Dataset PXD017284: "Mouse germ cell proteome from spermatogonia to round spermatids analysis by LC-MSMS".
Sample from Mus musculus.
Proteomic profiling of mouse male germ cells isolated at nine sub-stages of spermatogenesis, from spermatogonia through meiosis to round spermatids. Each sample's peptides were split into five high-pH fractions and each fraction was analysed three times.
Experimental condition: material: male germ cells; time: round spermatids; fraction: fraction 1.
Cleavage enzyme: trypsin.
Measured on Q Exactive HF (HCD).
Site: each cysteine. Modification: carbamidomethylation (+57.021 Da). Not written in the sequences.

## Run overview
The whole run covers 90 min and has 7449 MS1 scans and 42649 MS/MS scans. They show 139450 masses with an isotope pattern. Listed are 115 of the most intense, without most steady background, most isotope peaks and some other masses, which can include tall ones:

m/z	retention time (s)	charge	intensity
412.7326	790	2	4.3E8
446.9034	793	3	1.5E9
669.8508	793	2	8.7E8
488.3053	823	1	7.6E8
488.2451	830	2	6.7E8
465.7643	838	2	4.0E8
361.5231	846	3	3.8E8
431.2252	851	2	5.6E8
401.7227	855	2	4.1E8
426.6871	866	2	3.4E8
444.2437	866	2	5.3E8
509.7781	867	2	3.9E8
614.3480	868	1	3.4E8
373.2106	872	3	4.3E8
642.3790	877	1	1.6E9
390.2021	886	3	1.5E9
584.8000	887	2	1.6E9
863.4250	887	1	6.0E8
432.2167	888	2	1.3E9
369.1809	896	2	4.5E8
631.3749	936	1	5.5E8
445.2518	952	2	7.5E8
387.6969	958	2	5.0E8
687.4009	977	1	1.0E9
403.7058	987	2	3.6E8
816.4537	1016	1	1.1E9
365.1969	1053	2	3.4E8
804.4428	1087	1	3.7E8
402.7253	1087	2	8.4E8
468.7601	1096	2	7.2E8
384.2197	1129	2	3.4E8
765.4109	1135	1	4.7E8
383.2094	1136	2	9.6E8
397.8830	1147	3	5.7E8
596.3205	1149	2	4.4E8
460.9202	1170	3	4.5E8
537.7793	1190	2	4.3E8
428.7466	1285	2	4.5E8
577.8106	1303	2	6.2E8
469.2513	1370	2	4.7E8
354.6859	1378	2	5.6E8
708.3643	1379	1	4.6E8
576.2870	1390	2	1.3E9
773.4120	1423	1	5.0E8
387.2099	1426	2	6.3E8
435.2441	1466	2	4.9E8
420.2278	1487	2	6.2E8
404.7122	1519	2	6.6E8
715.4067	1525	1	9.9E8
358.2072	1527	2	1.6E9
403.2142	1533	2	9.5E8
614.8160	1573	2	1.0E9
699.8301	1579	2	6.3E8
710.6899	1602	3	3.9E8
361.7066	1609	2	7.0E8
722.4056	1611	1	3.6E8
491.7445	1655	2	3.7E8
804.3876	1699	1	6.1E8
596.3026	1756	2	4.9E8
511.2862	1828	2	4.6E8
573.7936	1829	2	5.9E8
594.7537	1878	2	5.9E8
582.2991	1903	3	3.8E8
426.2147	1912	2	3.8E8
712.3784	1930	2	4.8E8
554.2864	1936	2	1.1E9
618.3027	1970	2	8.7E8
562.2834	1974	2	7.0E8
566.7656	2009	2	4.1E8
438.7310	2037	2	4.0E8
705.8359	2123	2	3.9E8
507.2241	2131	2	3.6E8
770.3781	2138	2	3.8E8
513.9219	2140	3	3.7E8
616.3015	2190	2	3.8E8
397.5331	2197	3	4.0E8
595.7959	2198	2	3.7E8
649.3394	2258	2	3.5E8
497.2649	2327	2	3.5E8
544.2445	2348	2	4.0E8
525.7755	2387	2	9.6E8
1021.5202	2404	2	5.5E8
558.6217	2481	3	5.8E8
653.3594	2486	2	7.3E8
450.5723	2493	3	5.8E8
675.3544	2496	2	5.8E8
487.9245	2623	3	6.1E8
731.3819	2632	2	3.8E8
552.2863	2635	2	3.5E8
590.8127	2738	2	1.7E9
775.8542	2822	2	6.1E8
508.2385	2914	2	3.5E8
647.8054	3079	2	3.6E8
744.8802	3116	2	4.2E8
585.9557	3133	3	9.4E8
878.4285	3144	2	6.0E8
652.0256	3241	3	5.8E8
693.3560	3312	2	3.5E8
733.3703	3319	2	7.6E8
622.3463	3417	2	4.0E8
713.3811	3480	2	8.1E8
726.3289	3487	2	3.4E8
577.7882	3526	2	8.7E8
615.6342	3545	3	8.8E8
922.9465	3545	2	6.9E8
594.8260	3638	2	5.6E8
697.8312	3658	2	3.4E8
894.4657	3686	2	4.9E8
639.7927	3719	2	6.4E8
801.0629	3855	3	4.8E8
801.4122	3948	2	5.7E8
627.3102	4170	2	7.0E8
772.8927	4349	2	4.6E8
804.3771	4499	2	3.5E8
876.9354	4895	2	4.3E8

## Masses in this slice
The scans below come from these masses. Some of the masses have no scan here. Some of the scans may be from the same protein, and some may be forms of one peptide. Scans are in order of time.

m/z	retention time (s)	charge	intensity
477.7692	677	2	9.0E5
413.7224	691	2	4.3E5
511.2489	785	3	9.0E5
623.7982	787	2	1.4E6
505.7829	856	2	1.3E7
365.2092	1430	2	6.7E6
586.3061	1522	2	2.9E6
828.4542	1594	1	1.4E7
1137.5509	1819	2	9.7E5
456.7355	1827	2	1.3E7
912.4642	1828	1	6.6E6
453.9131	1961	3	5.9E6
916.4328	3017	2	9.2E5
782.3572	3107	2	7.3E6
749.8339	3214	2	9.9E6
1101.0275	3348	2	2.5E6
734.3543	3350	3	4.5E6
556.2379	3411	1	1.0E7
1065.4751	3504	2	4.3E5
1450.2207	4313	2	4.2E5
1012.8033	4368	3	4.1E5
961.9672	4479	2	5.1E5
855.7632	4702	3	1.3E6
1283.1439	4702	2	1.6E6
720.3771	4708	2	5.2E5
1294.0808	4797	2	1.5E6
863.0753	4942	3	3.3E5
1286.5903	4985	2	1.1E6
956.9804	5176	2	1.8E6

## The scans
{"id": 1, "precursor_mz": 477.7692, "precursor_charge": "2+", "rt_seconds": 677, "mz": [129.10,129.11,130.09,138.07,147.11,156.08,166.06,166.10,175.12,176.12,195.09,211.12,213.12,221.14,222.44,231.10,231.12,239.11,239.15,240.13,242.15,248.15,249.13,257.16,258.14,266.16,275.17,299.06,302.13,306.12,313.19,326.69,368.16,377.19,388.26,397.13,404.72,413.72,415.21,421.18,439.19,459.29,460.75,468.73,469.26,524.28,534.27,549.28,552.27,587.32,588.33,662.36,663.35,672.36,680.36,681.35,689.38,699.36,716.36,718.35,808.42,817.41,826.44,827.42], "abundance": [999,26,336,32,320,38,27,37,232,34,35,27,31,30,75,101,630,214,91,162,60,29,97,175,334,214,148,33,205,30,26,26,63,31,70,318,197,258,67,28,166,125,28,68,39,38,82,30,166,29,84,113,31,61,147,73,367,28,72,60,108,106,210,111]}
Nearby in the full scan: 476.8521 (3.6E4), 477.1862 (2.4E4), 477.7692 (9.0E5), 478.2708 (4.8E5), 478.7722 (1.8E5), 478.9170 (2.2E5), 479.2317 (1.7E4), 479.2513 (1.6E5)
Fragment assignments: y1 +K = 147.11, y2 +Q = 275.17, y3 +L = 388.26, y4 +A = 459.29, y5 +E = 588.33, y6 +T = 689.38, y7 +H = 826.44, y7^2 = 413.72, b2 +KH = 266.16, b6 = 680.36, b7 +Q = 808.42, b7^2 = 404.72, y1-H2O = 129.10, y1-NH3 = 130.09, y2-H2O = 257.16, y2-NH3 = 258.14, y6-NH3 = 672.36, b2-H2O = 248.15, b2-NH3 = 249.13, b5-H2O = 549.28, b6-H2O = 662.36, b6-NH3 = 663.35, parent-NH3^2 = 469.26, int HT-CO = 211.12, int TE = 231.10, int HT = 239.11, int LQ = 242.15, int TEA = 302.13, int ALQ = 313.19, int HTE = 368.16, int TEAL = 415.21, int HTEA = 439.19
Candidates, best first:
1. KHTEALQK (near certain, 99%)
Source protein: NFATC2-interacting protein (Nfatc2ip, O09130)

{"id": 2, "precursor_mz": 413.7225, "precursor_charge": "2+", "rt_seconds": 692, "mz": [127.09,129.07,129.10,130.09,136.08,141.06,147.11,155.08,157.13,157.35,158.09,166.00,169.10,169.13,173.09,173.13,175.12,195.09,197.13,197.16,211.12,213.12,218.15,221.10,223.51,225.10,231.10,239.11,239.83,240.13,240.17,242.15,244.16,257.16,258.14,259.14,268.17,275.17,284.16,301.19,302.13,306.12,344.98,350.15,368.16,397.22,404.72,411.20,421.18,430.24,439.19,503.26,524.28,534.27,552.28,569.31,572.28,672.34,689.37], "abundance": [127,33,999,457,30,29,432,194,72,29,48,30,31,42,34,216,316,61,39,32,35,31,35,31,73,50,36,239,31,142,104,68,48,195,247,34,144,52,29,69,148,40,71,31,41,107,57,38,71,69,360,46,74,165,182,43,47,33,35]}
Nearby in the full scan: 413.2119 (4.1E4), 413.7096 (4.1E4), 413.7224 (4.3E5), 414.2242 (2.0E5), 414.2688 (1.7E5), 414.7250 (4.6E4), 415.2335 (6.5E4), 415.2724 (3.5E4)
Against scan 1, this peptide measures about 128.09 Da lighter. Shared peaks include that scan's y1 and y2. Moved by the same mass: scan 1's b6 to 552.28 (b5 here).
Fragment assignments: y1 +K = 147.11, y2 +Q = 275.17, b2 +HT = 239.11, b3 +E = 368.16, b4 +A = 439.19, b5 +L = 552.28, y1-H2O = 129.10, y1-NH3 = 130.09, y2-H2O = 257.16, y2-NH3 = 258.14, b2-H2O = 221.10, b3-H2O = 350.15, b4-H2O = 421.18, b5-H2O = 534.27, a2 = 211.12, a4 = 411.20, a5 = 524.28, parent-H2O^2 = 404.72, int TEA = 302.13
Candidates, best first:
1. HTEALQK (very likely, 95%)
Source protein: NFATC2-interacting protein (Nfatc2ip, O09130)

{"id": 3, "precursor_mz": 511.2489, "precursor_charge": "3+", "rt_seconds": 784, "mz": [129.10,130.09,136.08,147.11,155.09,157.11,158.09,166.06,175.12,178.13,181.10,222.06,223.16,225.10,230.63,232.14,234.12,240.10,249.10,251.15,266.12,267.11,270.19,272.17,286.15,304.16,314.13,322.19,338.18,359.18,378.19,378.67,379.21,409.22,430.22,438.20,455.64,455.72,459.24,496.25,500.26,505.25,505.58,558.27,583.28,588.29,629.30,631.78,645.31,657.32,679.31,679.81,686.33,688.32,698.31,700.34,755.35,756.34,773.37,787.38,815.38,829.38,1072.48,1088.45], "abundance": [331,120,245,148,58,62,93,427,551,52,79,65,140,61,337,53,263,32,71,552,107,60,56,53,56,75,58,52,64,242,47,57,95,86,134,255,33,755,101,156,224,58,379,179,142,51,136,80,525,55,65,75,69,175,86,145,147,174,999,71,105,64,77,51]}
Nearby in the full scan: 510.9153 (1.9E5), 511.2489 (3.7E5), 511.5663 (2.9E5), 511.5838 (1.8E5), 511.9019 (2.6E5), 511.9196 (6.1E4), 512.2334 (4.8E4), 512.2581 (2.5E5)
Fragment assignments: y1 +R = 175.12, y2 +E = 304.16, y3^2 +R = 230.63, y6^2 +AAD = 359.18, y10^2 = 631.78, y11^2 +L = 688.32, b2 +RL = 270.19, b3 +C = 430.22, b4 +Q = 558.27, b5 +Q = 686.33, b6 +E = 815.38, b9 +AAD = 1072.48, b11^2 +RE = 679.31, y1-H2O = 157.11, y1-NH3 = 158.09, y2-H2O = 286.15, y5-NH3 = 629.30, y6-NH3 = 700.34, y7-NH3 = 829.38, y11-NH3^2 = 679.81, a6 = 787.38, parent-H2O^3 = 505.25, parent-NH3^3 = 505.58
Candidates, best first:
1. RLCQQEAADRER (near certain, 99%)
Source protein: Protein Hook homolog 2 (Hook2, Q7TMK6)

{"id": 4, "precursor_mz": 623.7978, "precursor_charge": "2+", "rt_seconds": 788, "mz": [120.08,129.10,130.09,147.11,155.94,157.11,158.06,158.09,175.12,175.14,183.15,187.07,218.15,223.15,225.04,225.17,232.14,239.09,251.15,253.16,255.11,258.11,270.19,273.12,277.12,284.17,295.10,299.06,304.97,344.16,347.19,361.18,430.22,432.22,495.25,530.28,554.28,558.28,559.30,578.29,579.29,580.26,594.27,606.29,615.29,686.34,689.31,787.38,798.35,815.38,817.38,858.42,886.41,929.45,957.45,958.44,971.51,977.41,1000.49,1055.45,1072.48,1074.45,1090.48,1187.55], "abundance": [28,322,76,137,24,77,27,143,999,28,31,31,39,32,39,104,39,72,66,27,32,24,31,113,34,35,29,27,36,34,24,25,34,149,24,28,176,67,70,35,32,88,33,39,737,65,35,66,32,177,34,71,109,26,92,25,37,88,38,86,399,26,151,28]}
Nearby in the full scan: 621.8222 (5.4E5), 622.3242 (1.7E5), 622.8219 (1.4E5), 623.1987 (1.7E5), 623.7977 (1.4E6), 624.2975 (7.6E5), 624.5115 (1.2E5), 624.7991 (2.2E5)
Relative to scan 3, the neutral mass is about 285.14 Da lighter. Shared peaks include scan 3's b2, b3, b4, b5, b6, b9 and y1.
Fragment assignments: y1 +R = 175.12, y3 +AD = 361.18, y4 +A = 432.22, y6 +QE = 689.31, y7 +Q = 817.38, y8 +C = 977.41, y9 +L = 1090.48, b2 +RL = 270.19, b3 +C = 430.22, b4 +Q = 558.28, b5 +Q = 686.34, b6 +E = 815.38, b7 +A = 886.41, b8 +A = 957.45, b9 +D = 1072.48, y1-H2O = 157.11, y1-NH3 = 158.09, y2-NH3 = 273.12, y3-NH3 = 344.16, b2-NH3 = 253.16, b6-NH3 = 798.35, b9-NH3 = 1055.45, a6 = 787.38, a7 = 858.42, parent-NH3^2 = 615.29, int AD = 187.07, int QE = 258.11
Candidates, best first:
1. RLCQQEAADR (near certain, 99%)
Source protein: Protein Hook homolog 2 (Hook2, Q7TMK6)

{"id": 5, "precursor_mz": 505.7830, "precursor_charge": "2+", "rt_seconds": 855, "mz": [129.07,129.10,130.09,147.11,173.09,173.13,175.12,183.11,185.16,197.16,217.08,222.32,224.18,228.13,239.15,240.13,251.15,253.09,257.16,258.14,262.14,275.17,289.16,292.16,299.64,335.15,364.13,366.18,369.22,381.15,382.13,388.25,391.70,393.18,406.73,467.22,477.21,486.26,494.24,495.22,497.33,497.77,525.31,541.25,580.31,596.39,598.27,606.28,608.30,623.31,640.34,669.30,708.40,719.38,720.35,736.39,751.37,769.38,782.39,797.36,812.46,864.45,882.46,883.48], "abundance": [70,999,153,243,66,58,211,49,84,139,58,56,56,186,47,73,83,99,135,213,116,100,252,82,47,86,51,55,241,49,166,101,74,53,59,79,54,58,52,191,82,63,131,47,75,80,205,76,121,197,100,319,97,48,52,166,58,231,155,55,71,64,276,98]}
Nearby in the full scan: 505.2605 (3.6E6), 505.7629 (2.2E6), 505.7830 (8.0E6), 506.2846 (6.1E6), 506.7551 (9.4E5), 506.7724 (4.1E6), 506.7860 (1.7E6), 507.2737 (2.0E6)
Fragment assignments: y1 +K = 147.11, y2 +Q = 275.17, y3 +L = 388.25, y4 +H = 525.31, y5 +D = 640.34, y6 +E = 769.38, y7 +L = 882.46, b4 = 486.26, b5 +H = 623.31, b7 +LQ = 864.45, y1-H2O = 129.10, y1-NH3 = 130.09, y2-H2O = 257.16, y2-NH3 = 258.14, y6-H2O = 751.37, b2-H2O = 224.18, b5-NH3 = 606.28, b6-NH3 = 719.38, int EDH-H2O = 364.13, int DHL = 366.18, int EDH = 382.13, int DHLQ = 494.24, int LEDH = 495.22
Candidates, best first:
1. KLEDHLQK (near certain, 99%)
Source protein: Protein Hook homolog 2 (Hook2, Q7TMK6)

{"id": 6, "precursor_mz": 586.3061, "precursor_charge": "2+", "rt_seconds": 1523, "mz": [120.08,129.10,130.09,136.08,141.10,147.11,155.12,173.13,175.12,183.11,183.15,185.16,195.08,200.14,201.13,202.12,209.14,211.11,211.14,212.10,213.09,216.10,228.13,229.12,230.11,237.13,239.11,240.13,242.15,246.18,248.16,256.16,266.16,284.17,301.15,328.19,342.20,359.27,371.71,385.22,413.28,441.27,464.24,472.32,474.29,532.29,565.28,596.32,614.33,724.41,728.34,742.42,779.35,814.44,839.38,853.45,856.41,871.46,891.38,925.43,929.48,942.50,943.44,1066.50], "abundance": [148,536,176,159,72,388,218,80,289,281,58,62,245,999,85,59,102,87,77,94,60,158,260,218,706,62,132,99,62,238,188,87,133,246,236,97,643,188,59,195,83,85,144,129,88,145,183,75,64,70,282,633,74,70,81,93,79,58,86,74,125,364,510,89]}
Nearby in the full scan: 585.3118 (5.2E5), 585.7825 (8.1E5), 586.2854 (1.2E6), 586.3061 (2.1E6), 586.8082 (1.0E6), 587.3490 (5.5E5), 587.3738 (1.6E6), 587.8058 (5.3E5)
Fragment assignments: y1 +K = 147.11, y2 +H = 284.17, y3 +T = 385.22, y4 +F = 532.29, y6 +PL = 742.42, y6^2 = 371.71, y7 +E = 871.46, y8 +A = 942.50, b2 +TQ = 230.11, b3 +A = 301.15, y1-H2O = 129.10, y1-NH3 = 130.09, y2-H2O = 266.16, y6-H2O = 724.41, y7-H2O = 853.45, b2-H2O = 212.10, b2-NH3 = 213.09, a2 = 202.12, int PLFTH = 596.32, imm. F = 120.08
Candidates, best first:
1. TQAEPLFTHK (near certain, 99%)
Source protein: Integrator complex assembly factor WDR73 (Wdr73, Q9CWR1)
Another precursor seems to contribute: NLSQYTSETK/2 at m/z 585.78, with b2 = 228.13, y2 = 248.16, y4 = 464.24, y5 = 565.28, y7 = 856.41, y8 = 943.44

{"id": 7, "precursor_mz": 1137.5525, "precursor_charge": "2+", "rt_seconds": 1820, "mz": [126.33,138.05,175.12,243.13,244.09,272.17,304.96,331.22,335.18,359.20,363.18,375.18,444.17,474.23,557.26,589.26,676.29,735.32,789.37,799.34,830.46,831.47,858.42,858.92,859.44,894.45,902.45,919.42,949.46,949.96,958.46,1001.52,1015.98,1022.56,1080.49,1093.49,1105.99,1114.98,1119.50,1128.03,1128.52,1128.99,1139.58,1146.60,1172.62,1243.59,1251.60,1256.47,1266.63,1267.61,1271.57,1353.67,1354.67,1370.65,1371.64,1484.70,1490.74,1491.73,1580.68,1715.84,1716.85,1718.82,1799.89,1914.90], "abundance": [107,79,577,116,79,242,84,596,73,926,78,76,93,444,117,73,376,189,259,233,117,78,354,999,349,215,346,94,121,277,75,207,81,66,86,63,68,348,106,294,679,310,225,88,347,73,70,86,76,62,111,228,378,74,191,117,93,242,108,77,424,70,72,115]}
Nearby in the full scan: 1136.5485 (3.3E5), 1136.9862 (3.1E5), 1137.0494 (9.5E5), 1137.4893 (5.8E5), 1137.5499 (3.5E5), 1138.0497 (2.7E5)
Fragment assignments: y1 +R = 175.12, y2 +P = 272.17, y3 +S = 359.20, y4 +D = 474.23, y5 +D = 589.26, y6 +S = 676.29, y7 +L = 789.37, y8 +L = 902.45, y9 +V = 1001.52, y11 +Q[Deamidated]H = 1267.61, y12 +S = 1354.67, y13 +H = 1491.73, y15 +PQ = 1716.85, y15^2 = 858.92, y16^2 +A = 894.45, y17^2 +Q = 958.46, y18^2 +D = 1015.98, y19^2 +E = 1080.49, b2 +IE = 243.13, b5 +DQA = 557.26, b8 +PQH = 919.42, b12 = 1371.64, b13 +L = 1484.70, b17 = 1914.90, y17-H2O^2 = 949.46, y17-NH3^2 = 949.96, parent-H2O^2 = 1128.03, parent-NH3^2 = 1128.52, int DQ = 244.09, int PQH = 363.18, int EDQA = 444.17
Candidates, best first:
1. IEDQAPQHSQ[Deamidated]HVLLSDDSPR with an M+1 precursor (likely, 70%)
2. IEDQAPQHSQHVLLSDDSPR with an M+2 precursor (long shot, 15%)
The extra dalton could be deamidation or an isotope peak.
Source protein: Protein DOP1A (Dop1a, Q8BL99)

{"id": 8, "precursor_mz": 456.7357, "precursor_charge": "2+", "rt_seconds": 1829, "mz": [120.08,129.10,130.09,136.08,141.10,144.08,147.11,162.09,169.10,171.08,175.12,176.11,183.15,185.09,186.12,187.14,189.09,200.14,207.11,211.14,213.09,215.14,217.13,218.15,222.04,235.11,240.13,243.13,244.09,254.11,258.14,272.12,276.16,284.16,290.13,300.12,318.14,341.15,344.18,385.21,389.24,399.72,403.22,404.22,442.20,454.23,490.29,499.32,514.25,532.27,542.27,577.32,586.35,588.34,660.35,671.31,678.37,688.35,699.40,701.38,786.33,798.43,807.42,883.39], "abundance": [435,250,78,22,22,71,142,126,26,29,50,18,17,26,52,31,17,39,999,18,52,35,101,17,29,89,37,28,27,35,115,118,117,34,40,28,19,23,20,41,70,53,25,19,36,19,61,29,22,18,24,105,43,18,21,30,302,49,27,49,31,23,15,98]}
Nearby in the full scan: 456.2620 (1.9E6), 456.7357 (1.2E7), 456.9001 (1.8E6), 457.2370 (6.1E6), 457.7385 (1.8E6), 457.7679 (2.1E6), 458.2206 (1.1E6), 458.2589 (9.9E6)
Fragment assignments: y1 +K = 147.11, y2 +E = 276.16, y3 +L = 389.24, y4 +T = 490.29, y5 +S = 577.32, y6 +T = 678.37, b2 +SF = 235.11, y1-H2O = 129.10, y1-NH3 = 130.09, y2-H2O = 258.14, y6-H2O = 660.35, y7-H2O = 807.42, y7-H2O^2 = 404.22, b3-H2O = 318.14, a2 = 207.11, int TS-H2O = 171.08, int TL-CO = 187.14, int TS = 189.09, int TL = 215.14, int LE = 243.13, int TST-H2O = 272.12, int TST = 290.13, int TLE = 344.18, int TSTL = 403.22, imm. F = 120.08
Candidates, best first:
1. SFTSTLEK (near certain, 99%)
Source protein: Uncharacterized protein KIAA2013 (Kiaa2013, Q91X21)
Another precursor seems to contribute: LPDSPALAK/2 at m/z 456.26, with b2 = 211.14, y2 = 218.15, y5 = 499.32, y6 = 586.35, y7 = 701.38, y8 = 798.43

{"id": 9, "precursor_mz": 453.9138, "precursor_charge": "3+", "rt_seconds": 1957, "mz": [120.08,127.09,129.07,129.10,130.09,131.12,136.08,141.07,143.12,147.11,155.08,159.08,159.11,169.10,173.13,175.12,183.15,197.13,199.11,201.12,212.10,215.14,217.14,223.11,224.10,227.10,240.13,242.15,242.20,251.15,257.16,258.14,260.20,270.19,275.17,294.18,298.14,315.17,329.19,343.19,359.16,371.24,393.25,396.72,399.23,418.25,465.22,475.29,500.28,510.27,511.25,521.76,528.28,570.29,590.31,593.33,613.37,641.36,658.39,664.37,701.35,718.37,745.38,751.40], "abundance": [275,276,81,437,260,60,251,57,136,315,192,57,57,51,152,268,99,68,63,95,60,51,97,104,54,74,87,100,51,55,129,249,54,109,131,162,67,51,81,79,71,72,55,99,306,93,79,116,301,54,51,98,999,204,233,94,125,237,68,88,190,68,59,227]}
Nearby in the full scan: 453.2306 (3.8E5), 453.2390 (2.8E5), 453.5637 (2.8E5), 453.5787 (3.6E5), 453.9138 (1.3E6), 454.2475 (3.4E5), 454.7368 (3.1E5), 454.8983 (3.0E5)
Fragment assignments: y1 +K = 147.11, y2 +Q = 275.17, y4 +SL = 475.29, y5 +D = 590.31, y6 +Q = 718.37, b2 +RI = 270.19, b3 +E = 399.23, b4 +E = 528.28, b5 +L = 641.36, y1-H2O = 129.10, y1-NH3 = 130.09, y2-H2O = 257.16, y2-NH3 = 258.14, y6-NH3 = 701.35, b2-NH3^2 = 127.09, b4-H2O = 510.27, b4-NH3 = 511.25, a2 = 242.20, a3 = 371.24, a4 = 500.28, a5 = 613.37, int SL-CO = 173.13, int SL = 201.12, int LQ = 242.15
Candidates, best first:
1. RIEELQDSLQK with an M+1 precursor (near certain, 99%)
Source protein: Protein Hook homolog 2 (Hook2, Q7TMK6)

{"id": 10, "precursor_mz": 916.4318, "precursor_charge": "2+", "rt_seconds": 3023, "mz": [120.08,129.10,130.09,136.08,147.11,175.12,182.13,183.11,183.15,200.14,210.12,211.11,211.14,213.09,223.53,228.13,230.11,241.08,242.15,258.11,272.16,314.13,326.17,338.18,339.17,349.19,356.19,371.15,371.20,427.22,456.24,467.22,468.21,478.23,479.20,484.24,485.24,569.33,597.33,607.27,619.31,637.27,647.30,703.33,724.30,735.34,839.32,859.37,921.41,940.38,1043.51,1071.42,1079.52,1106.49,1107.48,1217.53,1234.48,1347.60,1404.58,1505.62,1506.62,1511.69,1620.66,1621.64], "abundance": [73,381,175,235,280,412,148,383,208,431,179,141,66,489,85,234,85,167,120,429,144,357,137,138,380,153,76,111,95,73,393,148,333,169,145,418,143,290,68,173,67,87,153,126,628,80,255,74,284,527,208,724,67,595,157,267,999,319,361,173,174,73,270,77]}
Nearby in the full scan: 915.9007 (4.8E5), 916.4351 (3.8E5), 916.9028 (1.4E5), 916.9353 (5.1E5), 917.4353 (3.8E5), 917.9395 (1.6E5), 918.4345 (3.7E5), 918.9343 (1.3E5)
Fragment assignments: y1 +K = 147.11, y3 +AM = 349.19, y4 +E = 478.23, y5 +E = 607.27, y6 +Q = 735.34, y7 +W = 921.41, y9 +GQ = 1106.49, b2 +QV = 228.13, b3 +Q = 356.19, b4 +E = 485.24, y1-H2O = 129.10, y1-NH3 = 130.09, y10-NH3 = 1217.53, b2-H2O = 210.12, b2-NH3 = 211.11, b3-H2O = 338.18, b3-NH3 = 339.17, b4-H2O = 467.22, b4-NH3 = 468.21, b9-H2O = 1079.52, a2 = 200.14
Candidates, best first:
1. QVQELQGQWQEEAMK (near certain, 99%)
Source protein: Protein Hook homolog 2 (Hook2, Q7TMK6)
Another precursor seems to contribute: LPDTGLYMTDSGTGSCR/2 at m/z 915.90, with y1 = 175.12, b2 = 211.14, b3 = 326.17, b4 = 427.22, y4 = 479.20, b5 = 484.24, b6 = 597.33, y6 = 637.27, y7 = 724.30, y8 = 839.32, y9 = 940.38, y10 = 1071.42, y11 = 1234.48, y13 = 1404.58, y15 = 1620.66

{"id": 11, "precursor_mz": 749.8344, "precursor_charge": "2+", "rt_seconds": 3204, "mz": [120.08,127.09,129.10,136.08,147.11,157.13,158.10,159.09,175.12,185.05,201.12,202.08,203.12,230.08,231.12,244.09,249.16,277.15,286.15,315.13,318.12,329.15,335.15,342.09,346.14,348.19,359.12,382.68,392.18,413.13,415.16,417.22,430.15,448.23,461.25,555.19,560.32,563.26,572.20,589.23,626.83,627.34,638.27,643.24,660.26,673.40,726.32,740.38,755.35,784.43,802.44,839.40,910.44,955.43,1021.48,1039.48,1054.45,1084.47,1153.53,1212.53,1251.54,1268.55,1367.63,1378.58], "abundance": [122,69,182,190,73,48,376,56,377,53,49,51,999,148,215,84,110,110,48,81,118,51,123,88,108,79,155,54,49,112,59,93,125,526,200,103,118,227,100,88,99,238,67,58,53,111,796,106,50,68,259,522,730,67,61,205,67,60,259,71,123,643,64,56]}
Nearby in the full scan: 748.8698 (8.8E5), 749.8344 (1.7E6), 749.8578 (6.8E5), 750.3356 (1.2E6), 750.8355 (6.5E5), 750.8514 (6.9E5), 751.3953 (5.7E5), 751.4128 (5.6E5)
Fragment assignments: y1 +R = 175.12, y6 = 755.35, y8 +AE = 955.43, y9 +E = 1084.47, y10 +Q = 1212.53, b2 +VW = 286.15, imm. F = 120.08, imm. W = 159.09
Candidates, best first:
1. VWQEAEFQSMSR with an M+1 precursor (long shot, 30%)
2. GM[Oxidation]PTGEAMVAFESR (long shot, 25%)
3. VWQ[Deamidated]EAEFQSMSR (long shot, 10%)
Source protein: Centrosome-associated protein 350 (Cep350, E9Q309), if the peptide is right

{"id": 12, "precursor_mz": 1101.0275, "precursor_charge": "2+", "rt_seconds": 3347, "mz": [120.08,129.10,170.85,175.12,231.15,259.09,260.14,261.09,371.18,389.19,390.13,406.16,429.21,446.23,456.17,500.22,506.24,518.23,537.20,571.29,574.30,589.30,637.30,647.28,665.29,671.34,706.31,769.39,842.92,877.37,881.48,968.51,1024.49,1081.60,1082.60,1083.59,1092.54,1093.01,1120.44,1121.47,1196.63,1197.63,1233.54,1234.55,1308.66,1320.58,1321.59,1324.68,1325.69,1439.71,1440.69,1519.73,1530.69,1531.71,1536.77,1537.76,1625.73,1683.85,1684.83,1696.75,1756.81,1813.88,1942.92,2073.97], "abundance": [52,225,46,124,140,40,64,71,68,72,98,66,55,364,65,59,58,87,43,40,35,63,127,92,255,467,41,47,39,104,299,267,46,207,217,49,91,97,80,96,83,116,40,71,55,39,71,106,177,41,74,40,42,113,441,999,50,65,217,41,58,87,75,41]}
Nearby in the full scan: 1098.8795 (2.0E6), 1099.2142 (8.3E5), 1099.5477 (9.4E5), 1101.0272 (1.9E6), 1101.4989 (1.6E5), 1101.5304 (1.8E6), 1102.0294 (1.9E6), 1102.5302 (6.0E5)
Fragment assignments: y1 +R = 175.12, y4 +PSS = 446.23, y5 +Q = 574.30, y6 +P = 671.34, y8 +PL = 881.48, y9 +S = 968.51, y10 +I = 1081.60, y11 +D = 1196.63, y12 +Q = 1324.68, y13 +D = 1439.71, y14 +P = 1536.77, b2 +KM = 260.14, b3 +E = 389.19, b4 +E = 518.23, b5 +F = 665.29, b7 +PD = 877.37, b10 +QDI = 1233.54, b11 +S = 1320.58, y4-NH3 = 429.21, y14-NH3 = 1519.73, b3-H2O = 371.18, b4-H2O = 500.22, b5-H2O = 647.28, a5 = 637.30, int EE = 259.09, int ME = 261.09, int MEE = 390.13, int EEF = 406.16, int PDQD = 456.17, int MEEF = 537.20, imm. F = 120.08, y10 isotope = 1082.60, y11 isotope = 1197.63
Candidates, best first:
1. KMEEFPDQDISPLPQPSSR (near certain, 99%)
Source protein: NFATC2-interacting protein (Nfatc2ip, O09130)

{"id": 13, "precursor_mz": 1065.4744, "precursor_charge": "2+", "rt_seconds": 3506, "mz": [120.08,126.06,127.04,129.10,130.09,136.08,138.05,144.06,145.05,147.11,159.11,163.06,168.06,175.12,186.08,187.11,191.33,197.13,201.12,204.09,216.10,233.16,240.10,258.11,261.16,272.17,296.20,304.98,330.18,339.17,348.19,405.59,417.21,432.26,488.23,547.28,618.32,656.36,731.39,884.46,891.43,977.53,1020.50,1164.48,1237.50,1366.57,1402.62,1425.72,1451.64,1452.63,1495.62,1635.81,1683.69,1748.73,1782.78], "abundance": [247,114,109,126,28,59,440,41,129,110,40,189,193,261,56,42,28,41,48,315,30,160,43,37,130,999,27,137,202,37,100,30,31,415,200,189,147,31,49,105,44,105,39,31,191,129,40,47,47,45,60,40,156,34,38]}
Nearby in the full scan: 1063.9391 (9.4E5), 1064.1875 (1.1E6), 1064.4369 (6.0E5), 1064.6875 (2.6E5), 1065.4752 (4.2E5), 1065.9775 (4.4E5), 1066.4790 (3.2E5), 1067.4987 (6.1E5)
Fragment assignments: y1 +R = 175.12, y4 +GIS = 432.26, y5 +N[Deamidated] = 547.28, y6 +A = 618.32, y7 +L = 731.39, y8 +C = 891.43, y12 = 1366.57, y13 +E = 1495.62, y15 +ST = 1683.69, y16 +V = 1782.78, b2 +FL = 261.16, b3 +S = 348.19, b3-H2O = 330.18, a2 = 233.16, imm. F = 120.08
Candidates, best first:
1. FLSVSTEEGCECLAN[Deamidated]GISR (near certain, 99%)
Source protein: Protein DOP1A (Dop1a, Q8BL99)

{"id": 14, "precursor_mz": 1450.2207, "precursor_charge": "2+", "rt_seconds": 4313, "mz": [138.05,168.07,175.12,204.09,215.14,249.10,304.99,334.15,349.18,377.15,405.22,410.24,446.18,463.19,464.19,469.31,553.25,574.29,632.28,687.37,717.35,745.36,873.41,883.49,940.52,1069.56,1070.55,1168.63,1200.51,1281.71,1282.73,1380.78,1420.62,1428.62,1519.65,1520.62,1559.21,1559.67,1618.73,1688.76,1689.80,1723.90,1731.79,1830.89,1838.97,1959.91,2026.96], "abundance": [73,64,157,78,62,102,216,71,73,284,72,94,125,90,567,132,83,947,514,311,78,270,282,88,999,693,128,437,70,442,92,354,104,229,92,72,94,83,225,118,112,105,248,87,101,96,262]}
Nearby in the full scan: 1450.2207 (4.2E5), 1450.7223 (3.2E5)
Fragment assignments: y1 +R = 175.12, y3 +SS = 349.18, y5 +PQ = 574.29, y6 +L = 687.37, y8 +PV = 883.49, y9 +G = 940.52, y10 +E = 1069.56, y11 +V = 1168.63, y12 +L = 1281.71, y13 +V = 1380.78, y16 +DEV = 1723.90, y17 +D = 1838.97, b2 +[Gln->pyro-Glu]-QH = 249.10, b3 +Q = 377.15, b4 +S = 464.19, b6 +PA = 632.28, b7 +L = 745.36, b8 +Q = 873.41, b13 = 1420.62, b14 +V = 1519.65, b15 +V = 1618.73, b16 +L = 1731.79, b17 +V = 1830.89, b18 +E = 1959.91, b4-H2O = 446.18, int PALQ = 410.24
Candidates, best first:
1. [Gln->pyro-Glu]-QHQSPALQSTDDEVVLVEGPVLPQSSR (near certain, 99%)
Source protein: NFATC2-interacting protein (Nfatc2ip, O09130)

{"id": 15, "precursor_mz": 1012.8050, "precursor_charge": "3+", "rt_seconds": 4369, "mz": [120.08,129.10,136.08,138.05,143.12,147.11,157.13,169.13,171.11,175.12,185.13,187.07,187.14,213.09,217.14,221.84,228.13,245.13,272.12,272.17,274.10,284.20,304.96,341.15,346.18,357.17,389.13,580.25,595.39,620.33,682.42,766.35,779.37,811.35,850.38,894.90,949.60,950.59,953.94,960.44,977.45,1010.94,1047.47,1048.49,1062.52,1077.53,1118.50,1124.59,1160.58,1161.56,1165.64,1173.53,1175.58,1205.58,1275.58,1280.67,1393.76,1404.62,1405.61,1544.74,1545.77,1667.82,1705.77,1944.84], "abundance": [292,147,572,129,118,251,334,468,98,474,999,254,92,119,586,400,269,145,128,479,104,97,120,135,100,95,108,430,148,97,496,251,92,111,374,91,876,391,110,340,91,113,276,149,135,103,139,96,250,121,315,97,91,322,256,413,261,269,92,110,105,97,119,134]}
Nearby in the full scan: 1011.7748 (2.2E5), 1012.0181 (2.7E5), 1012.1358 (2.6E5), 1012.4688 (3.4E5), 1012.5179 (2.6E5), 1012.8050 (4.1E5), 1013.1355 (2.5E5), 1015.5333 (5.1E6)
Fragment assignments: y1 +K = 147.11, y6 = 580.25, y8 +SV = 766.35, y10 +GH = 960.44, y11 +S = 1047.47, y13 +DL = 1275.58, y14 +E = 1404.62, y17 +STL = 1705.77, y20^2 +DAE = 1010.94, b2 +LA = 185.13, b3 +V = 284.20, y1-H2O = 129.10, y23-NH3^2 = 1173.53, a2 = 157.13, int AVG = 228.13, int VGD = 272.12, int GDSE = 389.13
Candidates, best first:
1. LAVGDSEQTLDAESTLEDLSGHSVSGSSDK with an M+2 precursor (very likely, 90%)
Source protein: Centrosome-associated protein 350 (Cep350, E9Q309)

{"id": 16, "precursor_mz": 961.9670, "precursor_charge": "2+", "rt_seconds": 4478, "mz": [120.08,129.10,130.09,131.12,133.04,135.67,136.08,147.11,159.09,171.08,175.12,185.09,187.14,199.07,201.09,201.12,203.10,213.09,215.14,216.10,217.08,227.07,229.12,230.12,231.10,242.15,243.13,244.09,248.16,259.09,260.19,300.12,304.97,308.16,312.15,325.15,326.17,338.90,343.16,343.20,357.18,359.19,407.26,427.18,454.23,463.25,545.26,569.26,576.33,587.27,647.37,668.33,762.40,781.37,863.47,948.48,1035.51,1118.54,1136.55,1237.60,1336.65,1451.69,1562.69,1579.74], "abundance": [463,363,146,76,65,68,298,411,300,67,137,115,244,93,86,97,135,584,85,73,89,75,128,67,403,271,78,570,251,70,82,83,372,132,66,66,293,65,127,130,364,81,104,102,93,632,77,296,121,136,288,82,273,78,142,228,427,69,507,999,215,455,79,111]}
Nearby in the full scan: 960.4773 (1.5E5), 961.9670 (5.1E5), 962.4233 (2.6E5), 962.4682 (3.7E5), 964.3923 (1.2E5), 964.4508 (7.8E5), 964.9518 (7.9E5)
Fragment assignments: y1 +K = 147.11, y2 +T = 248.16, y4 +SQ = 463.25, y5 +L = 576.33, y6 +A = 647.37, y7 +D = 762.40, y8 +W = 948.48, y9 +S = 1035.51, y10 +T = 1136.55, y11 +T = 1237.60, y12 +V = 1336.65, y13 +D = 1451.69, y14 +Q = 1579.74, b2 +ET = 231.10, b5 +IQD = 587.27, y1-H2O = 129.10, y1-NH3 = 130.09, y3-NH3 = 359.19, y10-H2O = 1118.54, y14-H2O^2 = 781.37, b2-H2O = 213.09, b3-H2O = 326.17, b4-H2O = 454.23, b5-H2O = 569.26, b6-H2O = 668.33, a2 = 203.10, int TI-CO = 187.14, int VT = 201.12, int TI = 215.14, int SQ = 216.10, int IQ = 242.15, int QD = 244.09, int QDV = 343.16, int IQD = 357.18, imm. W = 159.09
Candidates, best first:
1. ETIQDVTTSWDALSQTK (near certain, 99%)
Source protein: Centrosome-associated protein 350 (Cep350, E9Q309)

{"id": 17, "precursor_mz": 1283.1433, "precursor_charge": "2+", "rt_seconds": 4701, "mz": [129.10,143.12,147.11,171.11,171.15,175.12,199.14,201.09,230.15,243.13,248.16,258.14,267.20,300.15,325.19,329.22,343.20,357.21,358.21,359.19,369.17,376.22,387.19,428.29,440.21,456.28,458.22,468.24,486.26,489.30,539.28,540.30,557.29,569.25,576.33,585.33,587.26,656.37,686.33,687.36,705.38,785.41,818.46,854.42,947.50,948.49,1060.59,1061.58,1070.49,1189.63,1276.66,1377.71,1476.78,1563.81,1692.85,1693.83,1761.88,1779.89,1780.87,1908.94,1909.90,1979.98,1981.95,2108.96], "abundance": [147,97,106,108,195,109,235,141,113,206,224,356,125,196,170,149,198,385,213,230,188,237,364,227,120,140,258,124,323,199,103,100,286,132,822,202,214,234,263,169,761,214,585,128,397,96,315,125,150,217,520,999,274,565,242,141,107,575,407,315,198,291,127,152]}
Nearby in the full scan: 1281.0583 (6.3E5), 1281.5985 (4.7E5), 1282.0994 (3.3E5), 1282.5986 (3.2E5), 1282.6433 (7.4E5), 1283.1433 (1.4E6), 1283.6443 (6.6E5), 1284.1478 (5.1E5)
Fragment assignments: y1 +K = 147.11, y2 +T = 248.16, y3 +Q = 376.22, y4 +L = 489.30, y5 +S = 576.33, y6 +E = 705.38, y7 +I = 818.46, y8 +E = 947.50, y9 +L = 1060.59, y10 +E = 1189.63, y11 +S = 1276.66, y12 +T = 1377.71, y13 +V = 1476.78, y14 +S = 1563.81, y15 +E = 1692.85, y16 +S = 1779.89, y17 +E = 1908.94, y18 +A = 1979.98, b2 +VV = 199.14, b4 +SG = 343.20, b5 +L = 456.28, b6 +E = 585.33, b7 +A = 656.37, b8 +E = 785.41, y1-H2O = 129.10, y2-H2O = 230.15, y3-H2O = 358.21, y3-NH3 = 359.19, y6-H2O = 687.36, y16-H2O = 1761.88, b4-H2O = 325.19, b9-H2O = 854.42, b11-H2O = 1070.49, a2 = 171.15, a5 = 428.29, int GL-CO = 143.12, int GL = 171.11, int EA = 201.09, int LE = 243.13, int SGL = 258.14, int GLE = 300.15, int VSGL = 357.21, int SGLE = 387.19
Candidates, best first:
1. VVSGLEAESESVTSELEIESLQTK with an M+1 precursor (near certain, 99%)
Source protein: Protein DOP1A (Dop1a, Q8BL99)

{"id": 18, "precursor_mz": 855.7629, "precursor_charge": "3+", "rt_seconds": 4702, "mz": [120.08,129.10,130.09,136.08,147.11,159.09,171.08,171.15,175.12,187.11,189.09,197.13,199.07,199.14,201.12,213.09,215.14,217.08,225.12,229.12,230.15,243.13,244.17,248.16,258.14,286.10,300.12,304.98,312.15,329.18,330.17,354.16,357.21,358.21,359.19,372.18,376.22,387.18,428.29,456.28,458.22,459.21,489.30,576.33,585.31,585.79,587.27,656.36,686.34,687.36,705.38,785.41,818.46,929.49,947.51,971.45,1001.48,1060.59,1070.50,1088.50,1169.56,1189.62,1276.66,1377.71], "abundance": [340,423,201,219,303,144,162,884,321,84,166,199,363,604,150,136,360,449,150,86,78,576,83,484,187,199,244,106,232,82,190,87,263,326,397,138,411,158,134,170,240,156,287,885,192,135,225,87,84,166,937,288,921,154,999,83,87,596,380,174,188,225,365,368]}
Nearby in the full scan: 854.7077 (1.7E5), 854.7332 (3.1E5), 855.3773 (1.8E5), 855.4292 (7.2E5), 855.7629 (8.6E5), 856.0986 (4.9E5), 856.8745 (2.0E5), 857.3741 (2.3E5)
Fragment assignments: y1 +K = 147.11, y2 +T = 248.16, y3 +Q = 376.22, y4 +L = 489.30, y5 +S = 576.33, y6 +E = 705.38, y7 +I = 818.46, y8 +E = 947.51, y9 +L = 1060.59, y10 +E = 1189.62, y11 +S = 1276.66, y12 +T = 1377.71, b2 +VV = 199.14, b5 +SGL = 456.28, b7 +EA = 656.36, b8 +E = 785.41, b10 +SE = 1001.48, b11 +S = 1088.50, y1-H2O = 129.10, y1-NH3 = 130.09, y2-H2O = 230.15, y3-H2O = 358.21, y3-NH3 = 359.19, y8-H2O = 929.49, b11-H2O = 1070.50, b12-H2O = 1169.56, a2 = 171.15, a5 = 428.29, int TS-H2O = 171.08, int VS = 187.11, int TS = 189.09, int ES-H2O = 199.07, int VT = 201.12, int LE-CO = 215.14, int ES = 217.08, int LE-H2O = 225.12, int LE = 243.13, int SGL = 258.14, int SEL-H2O = 312.15, int SLQ = 329.18, int SEL = 330.17, int ELE-H2O = 354.16, int VSGL = 357.21, int ELE = 372.18, int SGLE = 387.18, int ESLQ = 458.22, int SELE = 459.21
Candidates, best first:
1. VVSGLEAESESVTSELEIESLQTK with an M+1 precursor (near certain, 99%)
Source protein: Protein DOP1A (Dop1a, Q8BL99)

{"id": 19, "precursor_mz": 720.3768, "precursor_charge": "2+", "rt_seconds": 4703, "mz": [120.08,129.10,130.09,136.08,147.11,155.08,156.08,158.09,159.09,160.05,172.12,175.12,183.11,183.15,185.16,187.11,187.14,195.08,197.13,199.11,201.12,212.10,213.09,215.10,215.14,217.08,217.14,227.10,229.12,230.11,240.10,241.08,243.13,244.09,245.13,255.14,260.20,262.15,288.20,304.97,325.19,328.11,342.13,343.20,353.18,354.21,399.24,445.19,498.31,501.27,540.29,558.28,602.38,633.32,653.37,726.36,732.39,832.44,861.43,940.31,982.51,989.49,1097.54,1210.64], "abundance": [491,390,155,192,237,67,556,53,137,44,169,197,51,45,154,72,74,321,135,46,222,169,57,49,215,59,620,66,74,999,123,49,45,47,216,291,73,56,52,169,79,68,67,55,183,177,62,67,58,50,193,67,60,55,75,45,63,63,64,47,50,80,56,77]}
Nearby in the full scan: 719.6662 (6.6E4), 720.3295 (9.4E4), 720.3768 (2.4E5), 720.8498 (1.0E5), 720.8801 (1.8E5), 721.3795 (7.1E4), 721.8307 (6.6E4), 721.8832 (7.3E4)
Fragment assignments: y1 +H = 156.08, y2 +V = 255.14, y3 +V = 354.21, y4 +W = 540.29, y5 +L = 653.37, y10 = 1210.64, b2 +TQ = 230.11, b3 +L = 343.20, b2-H2O = 212.10, b2-NH3 = 213.09, b3-H2O = 325.19, int VLW = 399.24, int DETV = 445.19, int VLWV = 498.31, imm. W = 159.09
Candidates, best first:
1. TQLDETVLWVVH (near certain, 99%)
Source protein: Uncharacterized protein KIAA2013 (Kiaa2013, Q91X21)

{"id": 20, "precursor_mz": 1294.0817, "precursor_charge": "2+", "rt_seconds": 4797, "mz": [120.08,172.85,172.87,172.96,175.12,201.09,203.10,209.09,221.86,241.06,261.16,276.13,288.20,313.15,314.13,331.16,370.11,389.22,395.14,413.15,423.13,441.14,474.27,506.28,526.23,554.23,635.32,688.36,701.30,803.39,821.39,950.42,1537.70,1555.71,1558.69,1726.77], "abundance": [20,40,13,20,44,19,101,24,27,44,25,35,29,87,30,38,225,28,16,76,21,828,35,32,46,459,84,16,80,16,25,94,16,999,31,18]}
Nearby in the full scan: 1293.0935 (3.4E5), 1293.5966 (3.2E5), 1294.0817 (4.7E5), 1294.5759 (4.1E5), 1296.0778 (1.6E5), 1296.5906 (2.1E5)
Fragment assignments: y1 +R = 175.12, y2 +L = 288.20, y4 +GE = 474.27, y6 +VD = 688.36, y7 +D = 803.39, y15 = 1726.77, imm. F = 120.08
Candidates, best first:
1. SVGLM[Oxidation]NLETN[Deamidated]NSDMLFDVDGELR with an M+1 precursor (long shot, 35%)
2. SVGLM[Oxidation]NLETNN[Deamidated]SDMLFDVDGELR with an M+1 precursor (long shot, 35%)
3. SVGLM[Oxidation]N[Deamidated]LETNNSDMLFDVDGELR with an M+1 precursor (long shot, 10%)
Source protein: Slx-like 1 (Slxl1, Q9D515), if the peptide is right

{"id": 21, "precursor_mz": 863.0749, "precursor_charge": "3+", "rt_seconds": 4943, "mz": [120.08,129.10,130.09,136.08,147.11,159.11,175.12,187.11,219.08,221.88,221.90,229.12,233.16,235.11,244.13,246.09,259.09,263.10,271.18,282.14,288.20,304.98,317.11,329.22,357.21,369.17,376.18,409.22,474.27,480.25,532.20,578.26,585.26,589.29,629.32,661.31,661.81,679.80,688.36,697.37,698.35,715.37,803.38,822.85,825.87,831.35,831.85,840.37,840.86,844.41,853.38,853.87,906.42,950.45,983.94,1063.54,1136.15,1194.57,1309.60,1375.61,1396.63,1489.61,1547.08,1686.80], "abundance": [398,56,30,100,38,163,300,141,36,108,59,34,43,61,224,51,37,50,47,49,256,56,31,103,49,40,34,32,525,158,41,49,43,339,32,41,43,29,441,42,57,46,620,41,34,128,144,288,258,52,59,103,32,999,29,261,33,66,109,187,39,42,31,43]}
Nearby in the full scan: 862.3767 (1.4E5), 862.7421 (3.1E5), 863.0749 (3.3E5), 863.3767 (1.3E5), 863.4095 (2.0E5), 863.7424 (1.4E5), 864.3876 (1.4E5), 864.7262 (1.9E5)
Fragment assignments: y1 +R = 175.12, y2 +L = 288.20, y4 +GE = 474.27, y5 +D = 589.29, y6 +V = 688.36, y7 +D = 803.38, y8 +F = 950.45, y9 +L = 1063.54, b2 +SV = 187.11, b3 +G = 244.13, b4 +L = 357.21, b7 +MNL = 715.37, b13 = 1375.61, y2-NH3 = 271.18, y17-NH3^2 = 983.94, b6-NH3 = 585.26, b7-H2O = 697.37, b7-NH3 = 698.35, a2 = 159.11, a4 = 329.22, int FD-CO = 235.11, int MN = 246.09, int FD = 263.10, int LFD = 376.18, imm. F = 120.08
Candidates, best first:
1. SVGLMNLETNNSDM[Oxidation]LFDVDGELR with an M+2 precursor (very likely, 90%)
Source protein: Slx-like 1 (Slxl1, Q9D515)

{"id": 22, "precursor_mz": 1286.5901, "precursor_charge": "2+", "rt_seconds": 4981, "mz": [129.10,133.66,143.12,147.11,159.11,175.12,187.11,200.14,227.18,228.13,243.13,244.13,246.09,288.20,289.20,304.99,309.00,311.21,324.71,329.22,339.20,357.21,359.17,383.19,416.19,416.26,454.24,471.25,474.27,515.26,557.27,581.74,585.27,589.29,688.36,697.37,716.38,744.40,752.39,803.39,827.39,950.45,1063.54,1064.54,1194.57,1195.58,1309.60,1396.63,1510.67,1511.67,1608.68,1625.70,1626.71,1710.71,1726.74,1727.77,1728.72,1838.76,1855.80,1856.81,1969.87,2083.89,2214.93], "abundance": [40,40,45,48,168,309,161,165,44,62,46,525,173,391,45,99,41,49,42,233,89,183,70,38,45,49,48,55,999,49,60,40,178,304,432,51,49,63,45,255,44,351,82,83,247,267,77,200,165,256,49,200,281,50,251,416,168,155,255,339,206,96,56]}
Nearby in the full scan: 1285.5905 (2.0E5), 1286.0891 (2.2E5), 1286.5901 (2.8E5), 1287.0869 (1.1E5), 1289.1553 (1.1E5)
Fragment assignments: y1 +R = 175.12, y2 +L = 288.20, y4 +GE = 474.27, y5 +D = 589.29, y6 +V = 688.36, y7 +D = 803.39, y8 +F = 950.45, y9 +L = 1063.54, y10 +M = 1194.57, y11 +D = 1309.60, y12 +S = 1396.63, y13 +N[Deamidated] = 1511.67, y14 +N = 1625.70, y15 +T = 1726.74, y16 +E = 1855.80, b2 +SV = 187.11, b3 +G = 244.13, b4 +L = 357.21, y14-NH3 = 1608.68, y16-NH3 = 1838.76, b4-H2O = 339.20, b6-NH3 = 585.27, b7-H2O = 697.37, b8-NH3 = 827.39, a2 = 159.11, a4 = 329.22, int NL-CO = 200.14, int NL = 228.13, int LE = 243.13, int MN = 246.09, int LMN = 359.17, int GLMN = 416.19, y9 isotope = 1064.54, y10 isotope = 1195.58, y14 isotope = 1626.71, y16 isotope = 1856.81
Candidates, best first:
1. SVGLMNLETNN[Deamidated]SDMLFDVDGELR with an M+2 precursor (toss-up, 55%)
2. SVGLMNLETN[Deamidated]NSDMLFDVDGELR with an M+2 precursor (long shot, 35%)
Source protein: Slx-like 1 (Slxl1, Q9D515)

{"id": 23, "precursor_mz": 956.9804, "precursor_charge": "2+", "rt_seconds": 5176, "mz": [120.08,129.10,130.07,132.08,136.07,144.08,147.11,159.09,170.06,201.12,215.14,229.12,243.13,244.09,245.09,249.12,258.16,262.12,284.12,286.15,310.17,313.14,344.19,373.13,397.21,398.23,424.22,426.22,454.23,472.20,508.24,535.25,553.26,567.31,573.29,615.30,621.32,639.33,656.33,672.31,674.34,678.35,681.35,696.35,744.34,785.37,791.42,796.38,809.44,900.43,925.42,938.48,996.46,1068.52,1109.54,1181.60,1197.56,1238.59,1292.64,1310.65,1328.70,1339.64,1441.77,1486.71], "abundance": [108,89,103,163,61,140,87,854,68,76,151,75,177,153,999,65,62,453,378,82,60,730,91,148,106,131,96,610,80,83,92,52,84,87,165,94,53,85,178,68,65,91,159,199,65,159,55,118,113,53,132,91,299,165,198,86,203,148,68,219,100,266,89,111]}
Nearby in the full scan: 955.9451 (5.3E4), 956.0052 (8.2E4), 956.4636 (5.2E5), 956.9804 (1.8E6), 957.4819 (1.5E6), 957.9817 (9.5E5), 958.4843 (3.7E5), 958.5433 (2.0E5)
Fragment assignments: y2 +WG = 262.12, b2 +EL = 243.13, b6 = 639.33, b7 +G = 696.35, b8 +L = 809.44, b9 +E = 938.48, b12 +SGD = 1197.56, b13 +L = 1310.65, b5-H2O = 508.24, b6-H2O = 621.32, b7-H2O = 678.35, b13-H2O = 1292.64, a2 = 215.14, int PAD = 284.12, int LPAD = 397.21, int PADLG = 454.23, int PADLGL = 567.31, imm. W = 159.09
Candidates, best first:
1. ELPADLGLESGDLIEVWG (very likely, 90%)
Source protein: NFATC2-interacting protein (Nfatc2ip, O09130)

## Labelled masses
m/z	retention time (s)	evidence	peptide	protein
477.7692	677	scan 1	KHTEALQK	Nfatc2ip
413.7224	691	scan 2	HTEALQK	Nfatc2ip
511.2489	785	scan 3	RLCQQEAADRER	Hook2
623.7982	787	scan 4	RLCQQEAADR	Hook2
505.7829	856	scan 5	KLEDHLQK	Hook2
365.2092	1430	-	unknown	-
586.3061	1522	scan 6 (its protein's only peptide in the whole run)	TQAEPLFTHK	Wdr73 (rests on one peptide)
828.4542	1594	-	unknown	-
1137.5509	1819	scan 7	IEDQAPQHSQ[Deamidated]HVLLSDDSPR with an M+1 precursor (uncertain)	Dop1a
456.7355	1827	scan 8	SFTSTLEK	Kiaa2013
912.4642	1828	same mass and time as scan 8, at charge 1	SFTSTLEK	Kiaa2013
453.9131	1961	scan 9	RIEELQDSLQK with an M+1 precursor	Hook2
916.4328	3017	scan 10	QVQELQGQWQEEAMK	Hook2
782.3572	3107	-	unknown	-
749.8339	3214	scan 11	VWQEAEFQSMSR with an M+1 precursor (only a guess)	Cep350, if the peptide is right
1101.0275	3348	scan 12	KMEEFPDQDISPLPQPSSR	Nfatc2ip
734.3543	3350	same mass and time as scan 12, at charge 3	KMEEFPDQDISPLPQPSSR	Nfatc2ip
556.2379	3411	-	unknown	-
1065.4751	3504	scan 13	FLSVSTEEGCECLAN[Deamidated]GISR	Dop1a
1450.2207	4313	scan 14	[Gln->pyro-Glu]-QHQSPALQSTDDEVVLVEGPVLPQSSR	Nfatc2ip
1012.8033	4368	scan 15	LAVGDSEQTLDAESTLEDLSGHSVSGSSDK with an M+2 precursor	Cep350
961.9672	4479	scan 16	ETIQDVTTSWDALSQTK	Cep350
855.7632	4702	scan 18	VVSGLEAESESVTSELEIESLQTK with an M+1 precursor	Dop1a
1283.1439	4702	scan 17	VVSGLEAESESVTSELEIESLQTK with an M+1 precursor	Dop1a
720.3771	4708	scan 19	TQLDETVLWVVH	Kiaa2013
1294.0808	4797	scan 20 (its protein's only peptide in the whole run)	SVGLM[Oxidation]NLETN[Deamidated]NSDMLFDVDGELR with an M+1 precursor (only a guess)	Slxl1, if the peptide is right (rests on one peptide)
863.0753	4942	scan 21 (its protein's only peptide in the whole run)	SVGLMNLETNNSDM[Oxidation]LFDVDGELR with an M+2 precursor	Slxl1 (rests on one peptide)
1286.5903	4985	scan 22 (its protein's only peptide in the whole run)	SVGLMNLETNN[Deamidated]SDMLFDVDGELR with an M+2 precursor (uncertain)	Slxl1 (rests on one peptide)
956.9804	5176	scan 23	ELPADLGLESGDLIEVWG	Nfatc2ip

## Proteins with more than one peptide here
- Scans 1, 2, 12, 14 and 23: 5 peptides of NFATC2-interacting protein (Nfatc2ip, O09130). These scans cover residues 181-199, 204-211, 230-256 and 395-412 of its 412 residues.
- Scans 3, 4, 5, 9 and 10: 5 peptides of Protein Hook homolog 2 (Hook2, Q7TMK6). These scans cover residues 368-382, 470-481, 540-547 and 576-586 of its 716 residues.
- Scans 7, 13, 17 and 18: 3 peptides of Protein DOP1A (Dop1a, Q8BL99). These scans cover residues 1156-1179 and 1192-1230 of its 2399 residues.
- Scans 8 and 19: 2 peptides of Uncharacterized protein KIAA2013 (Kiaa2013, Q91X21). These scans cover residues 231-238 and 279-290 of its 634 residues.
- Scans 15 and 16: 2 peptides of Centrosome-associated protein 350 (Cep350, E9Q309). These scans cover residues 21-37 and 1218-1247 of its 3095 residues. Scan 11 may belong here too.